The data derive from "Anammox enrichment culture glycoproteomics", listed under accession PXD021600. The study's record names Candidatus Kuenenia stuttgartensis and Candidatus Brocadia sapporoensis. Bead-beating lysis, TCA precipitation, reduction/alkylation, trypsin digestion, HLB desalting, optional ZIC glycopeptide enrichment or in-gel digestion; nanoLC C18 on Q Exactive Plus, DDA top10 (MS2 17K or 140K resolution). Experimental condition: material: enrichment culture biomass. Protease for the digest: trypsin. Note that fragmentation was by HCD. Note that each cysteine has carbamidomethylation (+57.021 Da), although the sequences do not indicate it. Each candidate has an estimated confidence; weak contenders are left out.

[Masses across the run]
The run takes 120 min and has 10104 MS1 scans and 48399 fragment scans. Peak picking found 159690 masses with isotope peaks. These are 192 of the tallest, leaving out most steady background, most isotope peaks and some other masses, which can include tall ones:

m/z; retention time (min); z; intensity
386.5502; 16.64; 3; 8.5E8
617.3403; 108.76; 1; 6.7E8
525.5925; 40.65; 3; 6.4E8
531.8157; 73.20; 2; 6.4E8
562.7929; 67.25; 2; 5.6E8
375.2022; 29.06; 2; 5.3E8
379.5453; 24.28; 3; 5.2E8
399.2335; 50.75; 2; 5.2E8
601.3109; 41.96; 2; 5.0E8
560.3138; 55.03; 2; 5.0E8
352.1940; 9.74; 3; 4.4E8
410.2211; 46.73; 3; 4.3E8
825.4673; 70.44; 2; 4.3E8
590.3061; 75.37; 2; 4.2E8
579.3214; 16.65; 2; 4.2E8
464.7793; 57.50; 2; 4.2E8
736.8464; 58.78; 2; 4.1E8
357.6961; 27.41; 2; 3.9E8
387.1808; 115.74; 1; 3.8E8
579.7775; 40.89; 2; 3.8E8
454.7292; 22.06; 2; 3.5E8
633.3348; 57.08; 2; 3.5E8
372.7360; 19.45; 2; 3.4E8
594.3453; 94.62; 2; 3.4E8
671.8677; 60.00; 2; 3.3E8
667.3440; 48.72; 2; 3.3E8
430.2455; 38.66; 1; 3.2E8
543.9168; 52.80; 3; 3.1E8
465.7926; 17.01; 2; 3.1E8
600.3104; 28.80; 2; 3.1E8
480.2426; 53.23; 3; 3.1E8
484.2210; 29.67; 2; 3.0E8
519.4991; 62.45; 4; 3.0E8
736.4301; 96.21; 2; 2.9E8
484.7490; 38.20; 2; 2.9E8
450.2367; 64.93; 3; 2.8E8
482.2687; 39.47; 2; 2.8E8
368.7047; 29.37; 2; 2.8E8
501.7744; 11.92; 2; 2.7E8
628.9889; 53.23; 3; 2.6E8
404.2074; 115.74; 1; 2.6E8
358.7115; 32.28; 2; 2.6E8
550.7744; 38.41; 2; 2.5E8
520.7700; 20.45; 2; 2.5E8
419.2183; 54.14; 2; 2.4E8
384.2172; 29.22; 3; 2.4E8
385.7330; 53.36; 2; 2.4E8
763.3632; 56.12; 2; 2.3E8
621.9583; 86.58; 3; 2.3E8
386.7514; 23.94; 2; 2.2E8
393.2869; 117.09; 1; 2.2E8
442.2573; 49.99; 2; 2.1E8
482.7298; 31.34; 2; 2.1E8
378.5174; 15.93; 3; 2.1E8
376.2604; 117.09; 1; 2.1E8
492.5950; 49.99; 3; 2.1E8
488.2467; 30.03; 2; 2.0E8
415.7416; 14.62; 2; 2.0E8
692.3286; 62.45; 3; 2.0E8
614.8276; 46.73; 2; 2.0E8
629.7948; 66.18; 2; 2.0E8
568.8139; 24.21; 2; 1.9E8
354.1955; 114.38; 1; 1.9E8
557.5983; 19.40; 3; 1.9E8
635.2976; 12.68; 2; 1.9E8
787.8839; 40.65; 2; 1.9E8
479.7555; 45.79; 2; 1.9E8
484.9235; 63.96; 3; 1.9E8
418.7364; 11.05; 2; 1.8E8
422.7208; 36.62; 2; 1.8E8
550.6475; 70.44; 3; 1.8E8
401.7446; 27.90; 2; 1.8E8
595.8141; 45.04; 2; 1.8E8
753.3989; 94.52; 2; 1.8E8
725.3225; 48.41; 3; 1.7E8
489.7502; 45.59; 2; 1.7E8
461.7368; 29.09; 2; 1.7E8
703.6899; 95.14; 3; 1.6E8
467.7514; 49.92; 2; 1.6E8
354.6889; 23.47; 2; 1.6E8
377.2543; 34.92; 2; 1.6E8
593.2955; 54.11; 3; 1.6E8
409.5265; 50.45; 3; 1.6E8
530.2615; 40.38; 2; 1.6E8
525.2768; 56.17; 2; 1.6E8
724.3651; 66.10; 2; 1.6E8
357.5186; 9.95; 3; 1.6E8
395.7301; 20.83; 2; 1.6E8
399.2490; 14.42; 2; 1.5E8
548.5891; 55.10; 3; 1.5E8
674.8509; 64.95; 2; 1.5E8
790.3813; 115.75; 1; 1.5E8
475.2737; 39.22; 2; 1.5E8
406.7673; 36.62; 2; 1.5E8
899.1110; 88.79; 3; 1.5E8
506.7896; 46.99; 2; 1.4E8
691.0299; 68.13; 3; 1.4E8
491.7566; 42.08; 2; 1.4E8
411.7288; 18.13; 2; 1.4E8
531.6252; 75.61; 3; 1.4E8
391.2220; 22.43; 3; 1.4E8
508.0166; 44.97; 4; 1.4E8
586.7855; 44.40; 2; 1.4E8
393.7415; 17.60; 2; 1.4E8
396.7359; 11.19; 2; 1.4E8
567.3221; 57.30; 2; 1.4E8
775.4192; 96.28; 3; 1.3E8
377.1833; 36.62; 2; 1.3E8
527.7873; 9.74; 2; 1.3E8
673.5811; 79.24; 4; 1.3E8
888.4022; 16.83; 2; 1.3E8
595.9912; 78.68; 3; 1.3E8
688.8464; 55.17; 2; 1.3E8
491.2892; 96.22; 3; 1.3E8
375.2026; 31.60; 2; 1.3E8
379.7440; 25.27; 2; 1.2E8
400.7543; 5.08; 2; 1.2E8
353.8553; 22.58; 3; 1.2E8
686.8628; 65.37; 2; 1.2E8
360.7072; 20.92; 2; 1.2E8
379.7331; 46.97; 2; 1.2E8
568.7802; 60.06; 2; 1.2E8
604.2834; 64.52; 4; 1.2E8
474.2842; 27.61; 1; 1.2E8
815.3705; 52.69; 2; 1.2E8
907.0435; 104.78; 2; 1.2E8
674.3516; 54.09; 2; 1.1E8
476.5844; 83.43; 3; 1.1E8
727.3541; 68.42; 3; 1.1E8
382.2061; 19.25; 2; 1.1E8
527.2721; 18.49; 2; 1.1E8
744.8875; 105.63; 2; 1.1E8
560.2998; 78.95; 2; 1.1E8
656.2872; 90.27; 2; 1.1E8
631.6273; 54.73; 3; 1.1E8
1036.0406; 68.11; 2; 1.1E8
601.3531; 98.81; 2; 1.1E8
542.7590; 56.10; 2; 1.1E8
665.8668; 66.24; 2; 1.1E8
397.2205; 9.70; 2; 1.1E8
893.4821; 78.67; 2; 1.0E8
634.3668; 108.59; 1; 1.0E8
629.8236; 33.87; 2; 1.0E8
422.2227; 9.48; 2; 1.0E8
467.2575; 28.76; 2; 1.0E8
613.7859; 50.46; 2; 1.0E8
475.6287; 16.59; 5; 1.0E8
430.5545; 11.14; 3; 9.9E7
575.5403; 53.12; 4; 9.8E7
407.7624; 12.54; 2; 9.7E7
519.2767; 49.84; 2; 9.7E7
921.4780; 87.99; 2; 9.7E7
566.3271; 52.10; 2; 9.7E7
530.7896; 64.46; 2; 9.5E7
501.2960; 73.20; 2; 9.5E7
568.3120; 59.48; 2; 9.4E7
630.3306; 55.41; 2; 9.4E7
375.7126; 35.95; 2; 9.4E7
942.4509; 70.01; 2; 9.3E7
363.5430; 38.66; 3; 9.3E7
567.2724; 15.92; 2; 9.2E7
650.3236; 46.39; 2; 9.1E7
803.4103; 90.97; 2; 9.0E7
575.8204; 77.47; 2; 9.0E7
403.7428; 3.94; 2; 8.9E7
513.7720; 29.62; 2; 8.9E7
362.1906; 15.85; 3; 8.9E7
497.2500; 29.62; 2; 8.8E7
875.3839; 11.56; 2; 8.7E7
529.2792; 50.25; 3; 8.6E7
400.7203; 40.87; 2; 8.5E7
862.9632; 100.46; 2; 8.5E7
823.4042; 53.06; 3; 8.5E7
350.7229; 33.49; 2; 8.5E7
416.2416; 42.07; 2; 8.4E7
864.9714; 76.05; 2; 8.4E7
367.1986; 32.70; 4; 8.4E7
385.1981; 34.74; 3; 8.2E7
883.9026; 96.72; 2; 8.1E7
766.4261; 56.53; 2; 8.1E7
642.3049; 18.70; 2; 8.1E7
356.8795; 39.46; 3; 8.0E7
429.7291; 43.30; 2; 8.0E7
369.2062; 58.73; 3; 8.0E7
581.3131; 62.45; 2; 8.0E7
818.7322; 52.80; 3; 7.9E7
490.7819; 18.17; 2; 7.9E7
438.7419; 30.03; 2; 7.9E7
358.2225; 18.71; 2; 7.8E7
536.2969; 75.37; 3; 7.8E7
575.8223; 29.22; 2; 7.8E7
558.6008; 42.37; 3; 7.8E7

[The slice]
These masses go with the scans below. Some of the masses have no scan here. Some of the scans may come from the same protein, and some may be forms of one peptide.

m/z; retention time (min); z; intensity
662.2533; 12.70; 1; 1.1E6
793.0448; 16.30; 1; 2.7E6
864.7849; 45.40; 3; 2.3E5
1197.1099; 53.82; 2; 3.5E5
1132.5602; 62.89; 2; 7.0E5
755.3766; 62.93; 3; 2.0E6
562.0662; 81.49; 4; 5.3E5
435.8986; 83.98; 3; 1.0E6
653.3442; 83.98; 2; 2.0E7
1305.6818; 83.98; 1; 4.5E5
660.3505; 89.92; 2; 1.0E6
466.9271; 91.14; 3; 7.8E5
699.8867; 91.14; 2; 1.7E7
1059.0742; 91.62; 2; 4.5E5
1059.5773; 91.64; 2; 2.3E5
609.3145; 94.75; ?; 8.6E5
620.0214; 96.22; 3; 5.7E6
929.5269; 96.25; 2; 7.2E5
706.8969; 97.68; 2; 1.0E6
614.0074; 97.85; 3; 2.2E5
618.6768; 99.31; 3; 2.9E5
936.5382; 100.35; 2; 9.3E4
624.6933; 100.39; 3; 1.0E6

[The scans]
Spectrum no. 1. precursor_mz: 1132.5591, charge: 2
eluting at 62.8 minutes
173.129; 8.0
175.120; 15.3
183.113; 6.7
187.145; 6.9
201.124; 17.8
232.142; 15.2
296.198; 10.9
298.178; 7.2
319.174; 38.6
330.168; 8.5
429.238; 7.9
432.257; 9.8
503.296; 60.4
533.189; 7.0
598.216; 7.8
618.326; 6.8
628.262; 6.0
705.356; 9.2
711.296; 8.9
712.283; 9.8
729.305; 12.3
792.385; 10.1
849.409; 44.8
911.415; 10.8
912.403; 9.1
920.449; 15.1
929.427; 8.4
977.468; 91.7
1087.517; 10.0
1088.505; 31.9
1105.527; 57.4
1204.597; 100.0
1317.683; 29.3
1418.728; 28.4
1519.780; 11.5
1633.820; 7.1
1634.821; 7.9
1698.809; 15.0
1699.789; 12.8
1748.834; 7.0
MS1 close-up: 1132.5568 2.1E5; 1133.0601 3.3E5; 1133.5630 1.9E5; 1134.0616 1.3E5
Marked peaks:
  173.13 a2
  175.12 y1
  183.11 b2-H2O
  201.12 b2
  232.14 y2
  296.20 b3-H2O
  319.17 y3
  330.17 TID internal
  429.24 b4
  432.26 y4
  503.30 y5
  618.33 y6
  705.36 y7
  792.39 y8
  849.41 y9
  920.45 y10
  929.43 b9-H2O
  977.47 y11
  1087.52 y12-H2O
  1088.51 y12-NH3
  1105.53 y12
  1204.60 y13
  1317.68 y14
  1418.73 y15
  1519.78 y16
  1633.82 y17
  1634.82 y17+i
  1748.83 y18
Proposed sequence: VTIDSDNTTIVQGAGSSDAISGR
Probability correct: 99%
Alternative assignments: none close
Source protein: Chaperonin GroEL (groEL_3, A0A2C9CFG1, Kuenenia stuttgartiensis)

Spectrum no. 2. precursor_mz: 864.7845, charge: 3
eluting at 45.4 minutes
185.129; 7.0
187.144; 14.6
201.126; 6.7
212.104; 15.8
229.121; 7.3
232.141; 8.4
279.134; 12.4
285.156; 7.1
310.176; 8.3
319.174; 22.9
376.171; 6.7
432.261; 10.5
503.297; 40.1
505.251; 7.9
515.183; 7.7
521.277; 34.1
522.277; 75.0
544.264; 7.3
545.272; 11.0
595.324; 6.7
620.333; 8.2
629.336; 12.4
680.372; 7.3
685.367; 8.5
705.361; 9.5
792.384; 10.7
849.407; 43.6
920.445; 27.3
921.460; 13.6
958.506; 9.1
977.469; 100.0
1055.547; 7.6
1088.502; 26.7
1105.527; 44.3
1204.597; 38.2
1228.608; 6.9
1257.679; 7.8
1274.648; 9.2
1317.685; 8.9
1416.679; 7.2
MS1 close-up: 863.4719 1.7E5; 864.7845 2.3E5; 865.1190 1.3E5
Marked peaks:
  185.13 AI internal
  201.13 VT internal
  229.12 ID internal
  232.14 y2
  285.16 VQG internal
  319.17 y3
  432.26 y4
  503.30 y5
  544.26 y12-H2O²⁺
  685.37 b13-H2O²⁺
  705.36 y7
  792.38 y8
  849.41 y9
  920.45 y10
  977.47 y11
  1055.55 b10-NH3
  1088.50 y12-NH3
  1105.53 y12
  1204.60 y13
  1274.65 b12
  1317.69 y14
Proposed sequence: AKKVTIDSDNTTIVQGAGSSDAISGR via the M+1 peak
Probability correct: 95%
Alternative assignments: none close
Source protein: Chaperonin GroEL (groEL_3, A0A2C9CFG1, Kuenenia stuttgartiensis)

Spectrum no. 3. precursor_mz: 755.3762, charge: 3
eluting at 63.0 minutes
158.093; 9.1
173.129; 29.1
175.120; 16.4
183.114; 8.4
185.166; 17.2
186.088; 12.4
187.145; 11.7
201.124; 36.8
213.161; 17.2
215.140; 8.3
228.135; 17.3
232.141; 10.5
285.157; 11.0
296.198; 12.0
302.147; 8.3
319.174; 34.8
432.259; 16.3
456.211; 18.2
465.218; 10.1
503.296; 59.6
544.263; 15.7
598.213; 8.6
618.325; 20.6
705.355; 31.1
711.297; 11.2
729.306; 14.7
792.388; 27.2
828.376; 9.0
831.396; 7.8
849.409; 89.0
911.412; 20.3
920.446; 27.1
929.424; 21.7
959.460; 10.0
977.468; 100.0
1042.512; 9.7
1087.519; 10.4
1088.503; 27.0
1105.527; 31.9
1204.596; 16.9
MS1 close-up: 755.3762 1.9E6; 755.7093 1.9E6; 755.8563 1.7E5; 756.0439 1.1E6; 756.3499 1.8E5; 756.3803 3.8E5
Same neutral mass as scan 1, at another charge and at about the same time. Shared peaks include that scan's y6, y7, y8, y9, y10, y11, y12 and y13.
Marked peaks:
  158.09 y1-NH3
  173.13 a2
  175.12 y1
  183.11 b2-H2O
  185.17 IV-CO internal
  186.09 QG internal
  187.15 TI-CO internal
  201.12 b2
  213.16 IV internal
  215.14 TI internal
  228.14 VQ internal
  232.14 y2
  285.16 VQG internal
  296.20 b3-H2O
  302.15 y3-NH3
  319.17 y3
  432.26 y4
  503.30 y5
  544.26 y12-H2O²⁺
  618.33 y6
  705.36 y7
  792.39 y8
  828.38 b8-H2O
  831.40 y9-H2O
  849.41 y9
  920.45 y10
  929.42 b9-H2O
  959.46 y11-H2O
  977.47 y11
  1042.51 b10-H2O
  1087.52 y12-H2O
  1088.50 y12-NH3
  1105.53 y12
  1204.60 y13
Proposed sequence: VTIDSDNTTIVQGAGSSDAISGR
Probability correct: 99%
Alternative assignments: none close
Source protein: Chaperonin GroEL (groEL_3, A0A2C9CFG1, Kuenenia stuttgartiensis)

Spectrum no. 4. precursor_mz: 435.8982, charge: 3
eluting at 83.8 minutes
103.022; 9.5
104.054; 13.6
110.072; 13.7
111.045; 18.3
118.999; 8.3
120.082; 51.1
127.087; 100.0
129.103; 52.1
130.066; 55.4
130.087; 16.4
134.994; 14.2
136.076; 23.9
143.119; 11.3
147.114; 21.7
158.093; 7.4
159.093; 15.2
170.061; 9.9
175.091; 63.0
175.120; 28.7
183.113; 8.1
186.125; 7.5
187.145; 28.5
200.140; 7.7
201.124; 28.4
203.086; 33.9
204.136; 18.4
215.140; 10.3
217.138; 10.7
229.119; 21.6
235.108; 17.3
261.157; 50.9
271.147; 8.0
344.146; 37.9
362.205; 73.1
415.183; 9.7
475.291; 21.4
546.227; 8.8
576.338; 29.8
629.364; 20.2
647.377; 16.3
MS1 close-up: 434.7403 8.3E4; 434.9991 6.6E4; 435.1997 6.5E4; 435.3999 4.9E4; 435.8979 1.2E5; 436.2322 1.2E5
Marked peaks:
  104.05 imm. M
  129.10 y1-H2O
  130.09 y1-NH3
  147.11 y1
  175.09 a2
  186.13 y2-H2O
  203.09 b2
  204.14 y2
  261.16 y3
  344.15 LDD internal
  362.21 y4
  415.18 DDIA internal
  475.29 y5
  546.23 b5
  576.34 y6
  629.36 y7-H2O
  647.38 y7
Proposed sequence: AMLDDIATLTGGK
Probability correct: 99%
Alternative assignments: none close
Source protein: Chaperonin GroEL (groEL_3, A0A2C9CFG1, Kuenenia stuttgartiensis)

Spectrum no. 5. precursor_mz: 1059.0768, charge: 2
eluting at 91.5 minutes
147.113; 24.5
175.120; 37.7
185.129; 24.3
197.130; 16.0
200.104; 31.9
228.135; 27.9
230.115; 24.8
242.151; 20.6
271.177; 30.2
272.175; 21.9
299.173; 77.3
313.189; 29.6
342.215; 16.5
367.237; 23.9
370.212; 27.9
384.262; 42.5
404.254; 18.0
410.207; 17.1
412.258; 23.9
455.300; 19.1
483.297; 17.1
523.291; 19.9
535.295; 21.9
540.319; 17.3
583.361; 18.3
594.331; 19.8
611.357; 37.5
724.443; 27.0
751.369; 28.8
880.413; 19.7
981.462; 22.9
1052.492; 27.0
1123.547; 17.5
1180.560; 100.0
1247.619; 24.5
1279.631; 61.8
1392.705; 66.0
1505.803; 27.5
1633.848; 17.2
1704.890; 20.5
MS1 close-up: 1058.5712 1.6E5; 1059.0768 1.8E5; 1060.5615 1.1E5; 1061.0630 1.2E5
Marked peaks:
  147.11 y1
  185.13 b2
  200.10 AQ internal
  228.14 GGI internal
  242.15 b3
  271.18 a4
  299.17 b4
  313.19 IAQ internal
  370.21 GIAQ internal
  384.26 a5
  404.25 y3
  412.26 b5
  455.30 a6
  483.30 b6
  535.30 y4
  583.36 a7
  594.33 b7-NH3
  611.36 b7
  724.44 b8
  751.37 y6
  880.41 y7
  981.46 y8
  1052.49 y9
  1123.55 y10
  1180.56 y11
  1279.63 y12
  1392.71 y13
  1505.80 y14
  1633.85 y15
  1704.89 y16
Proposed sequence: LAGGIAQILVGAATESEMKEK via the M+1 peak
Probability correct: 99%
Alternative assignments: none close
Source protein: Chaperonin GroEL (groEL_3, A0A2C9CFG1, Kuenenia stuttgartiensis)

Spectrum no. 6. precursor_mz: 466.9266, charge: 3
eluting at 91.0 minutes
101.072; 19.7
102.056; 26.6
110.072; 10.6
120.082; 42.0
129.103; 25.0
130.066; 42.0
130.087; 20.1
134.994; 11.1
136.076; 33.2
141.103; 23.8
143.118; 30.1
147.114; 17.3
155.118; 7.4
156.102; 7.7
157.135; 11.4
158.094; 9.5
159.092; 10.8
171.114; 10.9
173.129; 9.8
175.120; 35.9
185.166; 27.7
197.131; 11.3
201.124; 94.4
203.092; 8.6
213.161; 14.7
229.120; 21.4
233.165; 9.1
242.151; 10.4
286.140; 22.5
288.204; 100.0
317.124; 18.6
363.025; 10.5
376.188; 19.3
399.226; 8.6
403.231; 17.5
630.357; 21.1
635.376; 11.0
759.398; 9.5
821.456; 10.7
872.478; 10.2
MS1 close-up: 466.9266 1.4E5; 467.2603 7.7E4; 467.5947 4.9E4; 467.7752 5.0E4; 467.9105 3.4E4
Marked peaks:
  101.07 imm. Q
  102.06 imm. E
  143.12 LG-CO internal
  158.09 y1-NH3
  171.11 LG internal
  175.12 y1
  201.12 a2
  229.12 b2
  242.15 IQ internal
  286.14 b3
  288.20 y2
  399.23 b4
  403.23 y3
  630.36 y5
  759.40 y6
  872.48 y7
Proposed sequence: DLGIQLENIDIR
Probability correct: 99%
Alternative assignments: none close
Source protein: Chaperonin GroEL (groEL_3, A0A2C9CFG1, Kuenenia stuttgartiensis)

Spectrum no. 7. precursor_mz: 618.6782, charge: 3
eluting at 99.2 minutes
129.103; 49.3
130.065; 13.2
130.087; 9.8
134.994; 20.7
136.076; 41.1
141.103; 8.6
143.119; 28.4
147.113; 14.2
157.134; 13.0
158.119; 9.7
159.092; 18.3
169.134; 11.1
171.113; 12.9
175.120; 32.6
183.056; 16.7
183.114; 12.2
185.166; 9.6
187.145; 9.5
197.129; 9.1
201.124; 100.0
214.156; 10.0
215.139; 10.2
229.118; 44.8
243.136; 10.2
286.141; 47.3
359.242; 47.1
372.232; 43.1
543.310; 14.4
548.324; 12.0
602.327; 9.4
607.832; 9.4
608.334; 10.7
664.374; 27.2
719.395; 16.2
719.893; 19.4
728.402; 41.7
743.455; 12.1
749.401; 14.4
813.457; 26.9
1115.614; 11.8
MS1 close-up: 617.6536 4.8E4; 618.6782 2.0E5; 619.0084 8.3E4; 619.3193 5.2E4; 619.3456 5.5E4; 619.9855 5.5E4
Relative to scan 6, the neutral mass is about 455.25 Da heavier. The peaks in common include that scan's b2, b3 and y1. Shifted by that mass: scan 6's y2 to 743.46 (y6 here).
Marked peaks:
  143.12 LG-CO internal
  171.11 LG internal
  175.12 y1
  201.12 a2
  215.14 LE-CO internal
  229.12 b2
  243.14 LE internal
  286.14 b3
  372.23 y6²⁺
  543.31 y9²⁺
  607.83 y10²⁺
  608.33 y10²⁺+i
  664.37 y11²⁺
  719.40 y12-H2O²⁺
  719.89 y12-NH3²⁺
  728.40 y12²⁺
  743.46 y6
  813.46 y14²⁺
Proposed sequence: DLGIQLENIDIR(me)DLGR
Probability correct: 75%
Alternative assignments: DLGIQLENIDIRD(me)LGR (confidence 15%)
Source protein: Chaperonin GroEL (groEL_3, A0A2C9CFG1, Kuenenia stuttgartiensis)

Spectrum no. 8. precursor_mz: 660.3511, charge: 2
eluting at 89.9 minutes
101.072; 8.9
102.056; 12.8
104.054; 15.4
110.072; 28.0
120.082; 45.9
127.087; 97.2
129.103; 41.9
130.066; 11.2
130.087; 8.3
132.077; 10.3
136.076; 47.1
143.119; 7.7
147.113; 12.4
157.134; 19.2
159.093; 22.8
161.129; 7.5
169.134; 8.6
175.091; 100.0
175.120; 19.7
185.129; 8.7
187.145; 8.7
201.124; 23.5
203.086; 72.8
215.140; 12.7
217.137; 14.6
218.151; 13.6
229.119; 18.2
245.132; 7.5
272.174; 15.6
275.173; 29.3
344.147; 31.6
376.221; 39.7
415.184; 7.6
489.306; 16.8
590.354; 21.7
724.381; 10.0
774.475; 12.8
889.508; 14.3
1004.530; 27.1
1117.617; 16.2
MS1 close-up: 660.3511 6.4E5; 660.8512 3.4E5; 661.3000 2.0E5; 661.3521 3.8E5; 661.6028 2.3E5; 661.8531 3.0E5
Marked peaks: none
Proposed sequence: unidentified

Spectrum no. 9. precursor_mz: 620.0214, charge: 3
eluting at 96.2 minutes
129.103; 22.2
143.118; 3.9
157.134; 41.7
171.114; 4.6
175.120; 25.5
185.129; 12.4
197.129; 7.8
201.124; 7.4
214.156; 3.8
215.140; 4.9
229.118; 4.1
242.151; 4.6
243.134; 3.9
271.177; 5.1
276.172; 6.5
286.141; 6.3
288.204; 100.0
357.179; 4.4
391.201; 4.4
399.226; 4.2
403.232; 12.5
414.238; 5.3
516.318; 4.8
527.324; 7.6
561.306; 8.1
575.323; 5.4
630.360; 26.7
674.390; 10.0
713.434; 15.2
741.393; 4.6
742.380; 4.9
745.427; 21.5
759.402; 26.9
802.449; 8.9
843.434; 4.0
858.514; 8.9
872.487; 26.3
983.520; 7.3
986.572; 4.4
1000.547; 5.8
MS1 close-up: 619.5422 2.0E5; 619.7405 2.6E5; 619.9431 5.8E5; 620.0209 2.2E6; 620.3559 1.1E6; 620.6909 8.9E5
Relative to scan 6, the neutral mass is about 459.28 Da heavier. Recurring here: scan 6's y1, y2, y3, y5, y6 and y7. Shifted by that mass: that scan's b3 to 745.43 (b7 here), b4 to 858.51 (b8 here).
Marked peaks:
  143.12 LG-CO internal
  157.13 a2
  171.11 LG internal
  175.12 y1
  185.13 b2
  201.12 DL-CO internal
  214.16 IQ-CO internal
  215.14 LE-CO internal
  229.12 DL internal
  242.15 IQ internal
  243.13 LE internal
  271.18 y2-NH3
  276.17 FK internal
  286.14 DLG internal
  288.20 y2
  357.18 LEN internal
  391.20 FKD internal
  399.23 DLGI internal
  403.23 y3
  414.24 KDLG internal
  516.32 y4
  575.32 b5
  630.36 y5
  741.39 y6-H2O
  742.38 y6-NH3
  745.43 b7
  759.40 y6
  858.51 b8
  872.49 y7
  983.52 y8-NH3
  986.57 b9
  1000.55 y8
Proposed sequence: AIFKDLGIQLENIDIR
Probability correct: 99%
Alternative assignments: none close
Source protein: Chaperonin GroEL (groEL_3, A0A2C9CFG1, Kuenenia stuttgartiensis)

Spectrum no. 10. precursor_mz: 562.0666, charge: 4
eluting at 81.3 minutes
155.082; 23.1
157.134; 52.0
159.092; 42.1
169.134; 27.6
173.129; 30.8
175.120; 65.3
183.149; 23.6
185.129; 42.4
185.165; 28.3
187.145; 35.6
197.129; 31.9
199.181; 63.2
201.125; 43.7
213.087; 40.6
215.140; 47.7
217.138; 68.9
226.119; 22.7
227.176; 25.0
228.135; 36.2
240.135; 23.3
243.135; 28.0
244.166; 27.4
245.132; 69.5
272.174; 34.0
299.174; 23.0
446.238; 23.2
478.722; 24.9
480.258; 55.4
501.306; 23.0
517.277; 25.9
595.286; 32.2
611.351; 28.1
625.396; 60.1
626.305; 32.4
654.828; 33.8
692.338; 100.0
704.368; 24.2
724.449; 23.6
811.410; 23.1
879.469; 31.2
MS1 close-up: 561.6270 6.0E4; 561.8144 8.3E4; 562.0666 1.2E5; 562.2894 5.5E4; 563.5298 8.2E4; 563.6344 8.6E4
Marked peaks:
  157.13 a2
  185.13 b2
  299.17 b4
  611.35 b7
  626.31 y11²⁺
  654.83 y12²⁺
  704.37 y13²⁺
  724.45 b8
  879.47 y7
Proposed sequence: LAGGIAQILVGAATESEMKEKK via the M+1 peak
Probability correct: 90%
Alternative assignments: none close
Source protein: Chaperonin GroEL (groEL_3, A0A2C9CFG1, Kuenenia stuttgartiensis)

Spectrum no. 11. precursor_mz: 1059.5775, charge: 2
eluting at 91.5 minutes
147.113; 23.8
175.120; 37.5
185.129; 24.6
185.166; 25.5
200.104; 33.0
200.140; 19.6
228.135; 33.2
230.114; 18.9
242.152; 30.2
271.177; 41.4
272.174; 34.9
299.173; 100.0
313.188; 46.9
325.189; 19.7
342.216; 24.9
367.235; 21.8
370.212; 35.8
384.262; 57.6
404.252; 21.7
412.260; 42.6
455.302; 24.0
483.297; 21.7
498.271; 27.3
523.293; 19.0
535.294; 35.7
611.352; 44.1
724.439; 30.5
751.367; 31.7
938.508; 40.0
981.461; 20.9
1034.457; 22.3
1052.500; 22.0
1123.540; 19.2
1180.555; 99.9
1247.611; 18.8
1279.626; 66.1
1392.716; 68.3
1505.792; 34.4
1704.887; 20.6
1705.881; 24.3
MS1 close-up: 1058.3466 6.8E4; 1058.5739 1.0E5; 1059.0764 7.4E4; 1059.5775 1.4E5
Marked peaks:
  147.11 y1
  185.13 b2
  200.10 AQ internal
  228.14 GGI internal
  242.15 b3
  271.18 a4
  299.17 b4
  313.19 IAQ internal
  370.21 GIAQ internal
  384.26 a5
  404.25 y3
  412.26 b5
  455.30 a6
  483.30 b6
  535.29 y4
  611.35 b7
  724.44 b8
  751.37 y6
  981.46 y8
  1052.50 y9
  1123.54 y10
  1180.56 y11
  1279.63 y12
  1392.72 y13
  1505.79 y14
  1704.89 y16
  1705.88 y16+i
Proposed sequence: LAGGIAQILVGAATESEMKEK via the M+2 peak
Probability correct: 99%
Alternative assignments: none close
Source protein: Chaperonin GroEL (groEL_3, A0A2C9CFG1, Kuenenia stuttgartiensis)

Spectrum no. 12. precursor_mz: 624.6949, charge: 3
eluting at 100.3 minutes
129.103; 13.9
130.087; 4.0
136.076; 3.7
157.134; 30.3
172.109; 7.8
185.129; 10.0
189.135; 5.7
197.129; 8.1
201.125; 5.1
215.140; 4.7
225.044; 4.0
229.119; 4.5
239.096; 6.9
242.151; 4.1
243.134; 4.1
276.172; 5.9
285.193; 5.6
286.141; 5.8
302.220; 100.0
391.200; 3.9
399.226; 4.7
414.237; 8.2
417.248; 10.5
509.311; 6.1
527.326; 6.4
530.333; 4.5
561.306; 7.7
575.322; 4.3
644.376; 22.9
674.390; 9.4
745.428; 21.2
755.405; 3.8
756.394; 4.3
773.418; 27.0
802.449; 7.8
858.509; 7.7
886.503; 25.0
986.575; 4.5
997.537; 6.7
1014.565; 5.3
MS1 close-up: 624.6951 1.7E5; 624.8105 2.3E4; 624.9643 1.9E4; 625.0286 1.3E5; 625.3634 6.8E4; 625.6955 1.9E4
Compared with scan 9, the neutral mass is about 14.02 Da heavier. Recurring here: that scan's b2, b5, b7, b8 and b9. Shifted by that mass: that scan's y1 to 189.14, y2 to 302.22, y3 to 417.25, y4 to 530.33, y5 to 644.38.
Marked peaks:
  157.13 a2
  172.11 y1-NH3
  185.13 b2
  189.14 y1
  201.13 DL-CO internal
  215.14 LE-CO internal
  229.12 DL internal
  242.15 IQ internal
  243.13 LE internal
  276.17 FK internal
  285.19 y2-NH3
  286.14 DLG internal
  302.22 y2
  391.20 FKD internal
  399.23 DLGI internal
  414.24 KDLG internal
  417.25 y3
  530.33 y4
  575.32 b5
  644.38 y5
  745.43 b7
  755.41 y6-H2O
  756.39 y6-NH3
  773.42 y6
  858.51 b8
  886.50 y7
  986.58 b9
  997.54 y8-NH3
  1014.57 y8
Proposed sequence: AIFKDLGIQLENIDIR(me)
Probability correct: 90%
Alternative assignments: none close
Source protein: Chaperonin GroEL (groEL_3, A0A2C9CFG1, Kuenenia stuttgartiensis)

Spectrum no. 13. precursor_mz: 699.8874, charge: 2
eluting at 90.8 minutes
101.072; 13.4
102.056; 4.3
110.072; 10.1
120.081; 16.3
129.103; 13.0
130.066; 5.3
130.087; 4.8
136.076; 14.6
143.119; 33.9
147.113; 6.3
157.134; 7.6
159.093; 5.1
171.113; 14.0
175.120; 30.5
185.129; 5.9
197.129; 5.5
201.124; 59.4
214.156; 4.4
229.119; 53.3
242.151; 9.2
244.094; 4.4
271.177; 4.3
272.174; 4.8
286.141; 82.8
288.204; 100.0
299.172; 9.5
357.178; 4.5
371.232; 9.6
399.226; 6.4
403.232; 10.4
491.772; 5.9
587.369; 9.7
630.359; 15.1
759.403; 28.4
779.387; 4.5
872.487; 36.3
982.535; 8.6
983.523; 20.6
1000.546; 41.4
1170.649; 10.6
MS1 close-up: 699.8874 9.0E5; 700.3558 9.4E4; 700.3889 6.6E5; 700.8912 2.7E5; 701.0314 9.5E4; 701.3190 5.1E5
The same neutral mass as scan 6, in a different charge state and at about the same time. Shared peaks include that scan's b3, b4, y1, y2, y3, y5, y6 and y7.
Marked peaks:
  101.07 imm. Q
  102.06 imm. E
  143.12 LG-CO internal
  171.11 LG internal
  175.12 y1
  201.12 a2
  214.16 IQ-CO internal
  229.12 b2
  242.15 IQ internal
  244.09 EN internal
  271.18 y2-NH3
  286.14 b3
  288.20 y2
  299.17 GIQ internal
  357.18 LEN internal
  371.23 a4
  399.23 b4
  403.23 y3
  491.77 y8-H2O²⁺
  630.36 y5
  759.40 y6
  872.49 y7
  982.54 y8-H2O
  983.52 y8-NH3
  1000.55 y8
  1170.65 y10
Proposed sequence: DLGIQLENIDIR
Probability correct: 99%
Alternative assignments: none close
Source protein: Chaperonin GroEL (groEL_3, A0A2C9CFG1, Kuenenia stuttgartiensis)

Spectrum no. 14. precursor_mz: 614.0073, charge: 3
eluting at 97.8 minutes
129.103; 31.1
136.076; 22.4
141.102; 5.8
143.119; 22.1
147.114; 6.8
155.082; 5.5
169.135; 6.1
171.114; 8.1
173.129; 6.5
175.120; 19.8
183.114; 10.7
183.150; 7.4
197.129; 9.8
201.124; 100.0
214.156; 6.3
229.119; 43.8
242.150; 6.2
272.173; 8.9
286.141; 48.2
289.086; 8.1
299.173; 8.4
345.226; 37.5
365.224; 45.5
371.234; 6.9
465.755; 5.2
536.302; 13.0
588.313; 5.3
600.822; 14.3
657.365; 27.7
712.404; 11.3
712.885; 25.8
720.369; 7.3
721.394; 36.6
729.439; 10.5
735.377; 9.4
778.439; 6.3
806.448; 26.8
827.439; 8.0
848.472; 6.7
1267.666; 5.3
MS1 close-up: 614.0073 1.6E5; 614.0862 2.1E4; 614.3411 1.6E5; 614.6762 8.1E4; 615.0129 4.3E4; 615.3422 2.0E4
Relative to scan 13, this peptide measures about 441.24 Da heavier. The peaks in common include that scan's b2, b3 and y1. Moved by the same mass: that scan's y2 to 729.44 (y6 here).
Marked peaks:
  143.12 LG-CO internal
  171.11 LG internal
  175.12 y1
  201.12 a2
  214.16 IQ-CO internal
  229.12 b2
  242.15 IQ internal
  286.14 b3
  299.17 GIQ internal
  345.23 y3
  365.22 y6²⁺
  536.30 y9²⁺
  600.82 y10²⁺
  657.37 y11²⁺
  712.89 y12-NH3²⁺
  721.39 y12²⁺
  729.44 y6
  806.45 y14²⁺
  827.44 y7-NH3
Proposed sequence: DLGIQLENIDIRDLGR
Probability correct: 99%
Alternative assignments: none close
Source protein: Chaperonin GroEL (groEL_3, A0A2C9CFG1, Kuenenia stuttgartiensis)

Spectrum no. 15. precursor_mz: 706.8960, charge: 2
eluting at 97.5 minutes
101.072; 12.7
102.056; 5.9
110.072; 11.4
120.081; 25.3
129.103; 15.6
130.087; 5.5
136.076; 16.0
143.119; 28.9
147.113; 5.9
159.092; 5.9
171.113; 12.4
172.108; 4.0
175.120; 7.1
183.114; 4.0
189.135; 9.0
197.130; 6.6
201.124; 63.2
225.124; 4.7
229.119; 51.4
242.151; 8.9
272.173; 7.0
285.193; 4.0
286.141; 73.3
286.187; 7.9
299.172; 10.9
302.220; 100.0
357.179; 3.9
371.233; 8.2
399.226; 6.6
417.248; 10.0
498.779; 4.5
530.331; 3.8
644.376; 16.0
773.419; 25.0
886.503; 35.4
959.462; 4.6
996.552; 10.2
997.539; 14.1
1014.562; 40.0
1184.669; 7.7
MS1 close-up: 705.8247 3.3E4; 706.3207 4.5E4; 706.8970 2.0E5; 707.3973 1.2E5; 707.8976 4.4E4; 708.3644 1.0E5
Compared with scan 13, the neutral mass is about 14.02 Da heavier. Shared peaks include scan 13's b2, b3 and b4. Moved by the same mass: scan 13's y1 to 189.14, y2 to 302.22, y3 to 417.25, y5 to 644.38, y6 to 773.42.
Marked peaks:
  101.07 imm. Q
  102.06 imm. E
  143.12 LG-CO internal
  171.11 LG internal
  172.11 y1-NH3
  189.14 y1
  201.12 a2
  229.12 b2
  242.15 IQ internal
  285.19 y2-NH3
  286.14 b3
  299.17 GIQ internal
  302.22 y2
  357.18 LEN internal
  371.23 a4
  399.23 b4
  417.25 y3
  498.78 y8-H2O²⁺
  530.33 y4
  644.38 y5
  773.42 y6
  886.50 y7
  997.54 y8-NH3
  1014.56 y8
  1184.67 y10
Proposed sequence: DLGIQLENIDIR(me)
Probability correct: 90%
Alternative assignments: none close
Source protein: Chaperonin GroEL (groEL_3, A0A2C9CFG1, Kuenenia stuttgartiensis)

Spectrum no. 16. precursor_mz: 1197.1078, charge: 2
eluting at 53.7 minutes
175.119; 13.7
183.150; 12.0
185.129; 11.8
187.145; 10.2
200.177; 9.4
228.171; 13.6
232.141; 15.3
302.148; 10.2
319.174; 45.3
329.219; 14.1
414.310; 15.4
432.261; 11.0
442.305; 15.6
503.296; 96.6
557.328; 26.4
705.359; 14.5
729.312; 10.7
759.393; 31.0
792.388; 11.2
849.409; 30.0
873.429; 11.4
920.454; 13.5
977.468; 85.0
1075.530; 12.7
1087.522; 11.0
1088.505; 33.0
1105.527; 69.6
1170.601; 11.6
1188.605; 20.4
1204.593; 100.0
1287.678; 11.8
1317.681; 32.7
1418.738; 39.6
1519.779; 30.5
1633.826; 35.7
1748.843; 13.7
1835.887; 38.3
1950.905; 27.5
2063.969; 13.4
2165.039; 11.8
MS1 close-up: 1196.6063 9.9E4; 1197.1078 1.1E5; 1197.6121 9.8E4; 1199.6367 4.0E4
Marked peaks:
  175.12 y1
  185.13 AI internal
  200.18 a2
  228.17 b2
  232.14 y2
  302.15 y3-NH3
  319.17 y3
  329.22 b3
  414.31 a4
  432.26 y4
  442.31 b4
  503.30 y5
  557.33 b5
  705.36 y7
  759.39 b7
  792.39 y8
  849.41 y9
  873.43 b8
  920.45 y10
  977.47 y11
  1075.53 b10
  1087.52 y12-H2O
  1088.51 y12-NH3
  1105.53 y12
  1170.60 b11-H2O
  1188.61 b11
  1204.59 y13
  1287.68 b12
  1317.68 y14
  1418.74 y15
  1519.78 y16
  1633.83 y17
  1748.84 y18
  1835.89 y19
  1950.91 y20
  2063.97 y21
  2165.04 y22
Proposed sequence: KVTIDSDNTTIVQGAGSSDAISGR via the M+1 peak
Probability correct: 99%
Alternative assignments: none close
Source protein: Chaperonin GroEL (groEL_3, A0A2C9CFG1, Kuenenia stuttgartiensis)

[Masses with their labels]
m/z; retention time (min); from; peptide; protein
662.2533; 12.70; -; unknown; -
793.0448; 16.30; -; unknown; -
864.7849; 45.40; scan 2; AKKVTIDSDNTTIVQGAGSSDAISGR via the M+1 peak; Chaperonin GroEL (A0A2C9CFG1)
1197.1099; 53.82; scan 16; KVTIDSDNTTIVQGAGSSDAISGR via the M+1 peak; Chaperonin GroEL (A0A2C9CFG1)
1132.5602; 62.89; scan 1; VTIDSDNTTIVQGAGSSDAISGR; Chaperonin GroEL (A0A2C9CFG1)
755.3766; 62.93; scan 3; VTIDSDNTTIVQGAGSSDAISGR; Chaperonin GroEL (A0A2C9CFG1)
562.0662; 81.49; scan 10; LAGGIAQILVGAATESEMKEKK via the M+1 peak; Chaperonin GroEL (A0A2C9CFG1)
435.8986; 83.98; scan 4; AMLDDIATLTGGK; Chaperonin GroEL (A0A2C9CFG1)
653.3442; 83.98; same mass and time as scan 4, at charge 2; AMLDDIATLTGGK; Chaperonin GroEL (A0A2C9CFG1)
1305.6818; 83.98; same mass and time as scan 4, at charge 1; AMLDDIATLTGGK; Chaperonin GroEL (A0A2C9CFG1)
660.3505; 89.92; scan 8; unknown; -
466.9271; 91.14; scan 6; DLGIQLENIDIR; Chaperonin GroEL (A0A2C9CFG1)
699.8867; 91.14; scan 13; DLGIQLENIDIR; Chaperonin GroEL (A0A2C9CFG1)
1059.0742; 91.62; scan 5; LAGGIAQILVGAATESEMKEK via the M+1 peak; Chaperonin GroEL (A0A2C9CFG1)
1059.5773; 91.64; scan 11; LAGGIAQILVGAATESEMKEK via the M+2 peak; Chaperonin GroEL (A0A2C9CFG1)
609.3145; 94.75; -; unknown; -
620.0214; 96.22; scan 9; AIFKDLGIQLENIDIR; Chaperonin GroEL (A0A2C9CFG1)
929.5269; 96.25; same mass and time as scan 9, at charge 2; AIFKDLGIQLENIDIR; Chaperonin GroEL (A0A2C9CFG1)
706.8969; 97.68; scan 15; DLGIQLENIDIR(me); Chaperonin GroEL (A0A2C9CFG1)
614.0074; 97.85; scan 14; DLGIQLENIDIRDLGR; Chaperonin GroEL (A0A2C9CFG1)
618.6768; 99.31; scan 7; DLGIQLENIDIR(me)DLGR (site uncertain); Chaperonin GroEL (A0A2C9CFG1)
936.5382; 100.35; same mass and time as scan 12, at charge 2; AIFKDLGIQLENIDIR(me); Chaperonin GroEL (A0A2C9CFG1)
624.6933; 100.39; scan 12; AIFKDLGIQLENIDIR(me); Chaperonin GroEL (A0A2C9CFG1)

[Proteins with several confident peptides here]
- Scans 1, 2, 3, 4, 5, 6, 7, 9, 10, 11, 12, 13, 14, 15 and 16: 9 peptides of Chaperonin GroEL (groEL_3, A0A2C9CFG1, Kuenenia stuttgartiensis). These scans cover residues 286-344 and 371-392 of its 556 residues.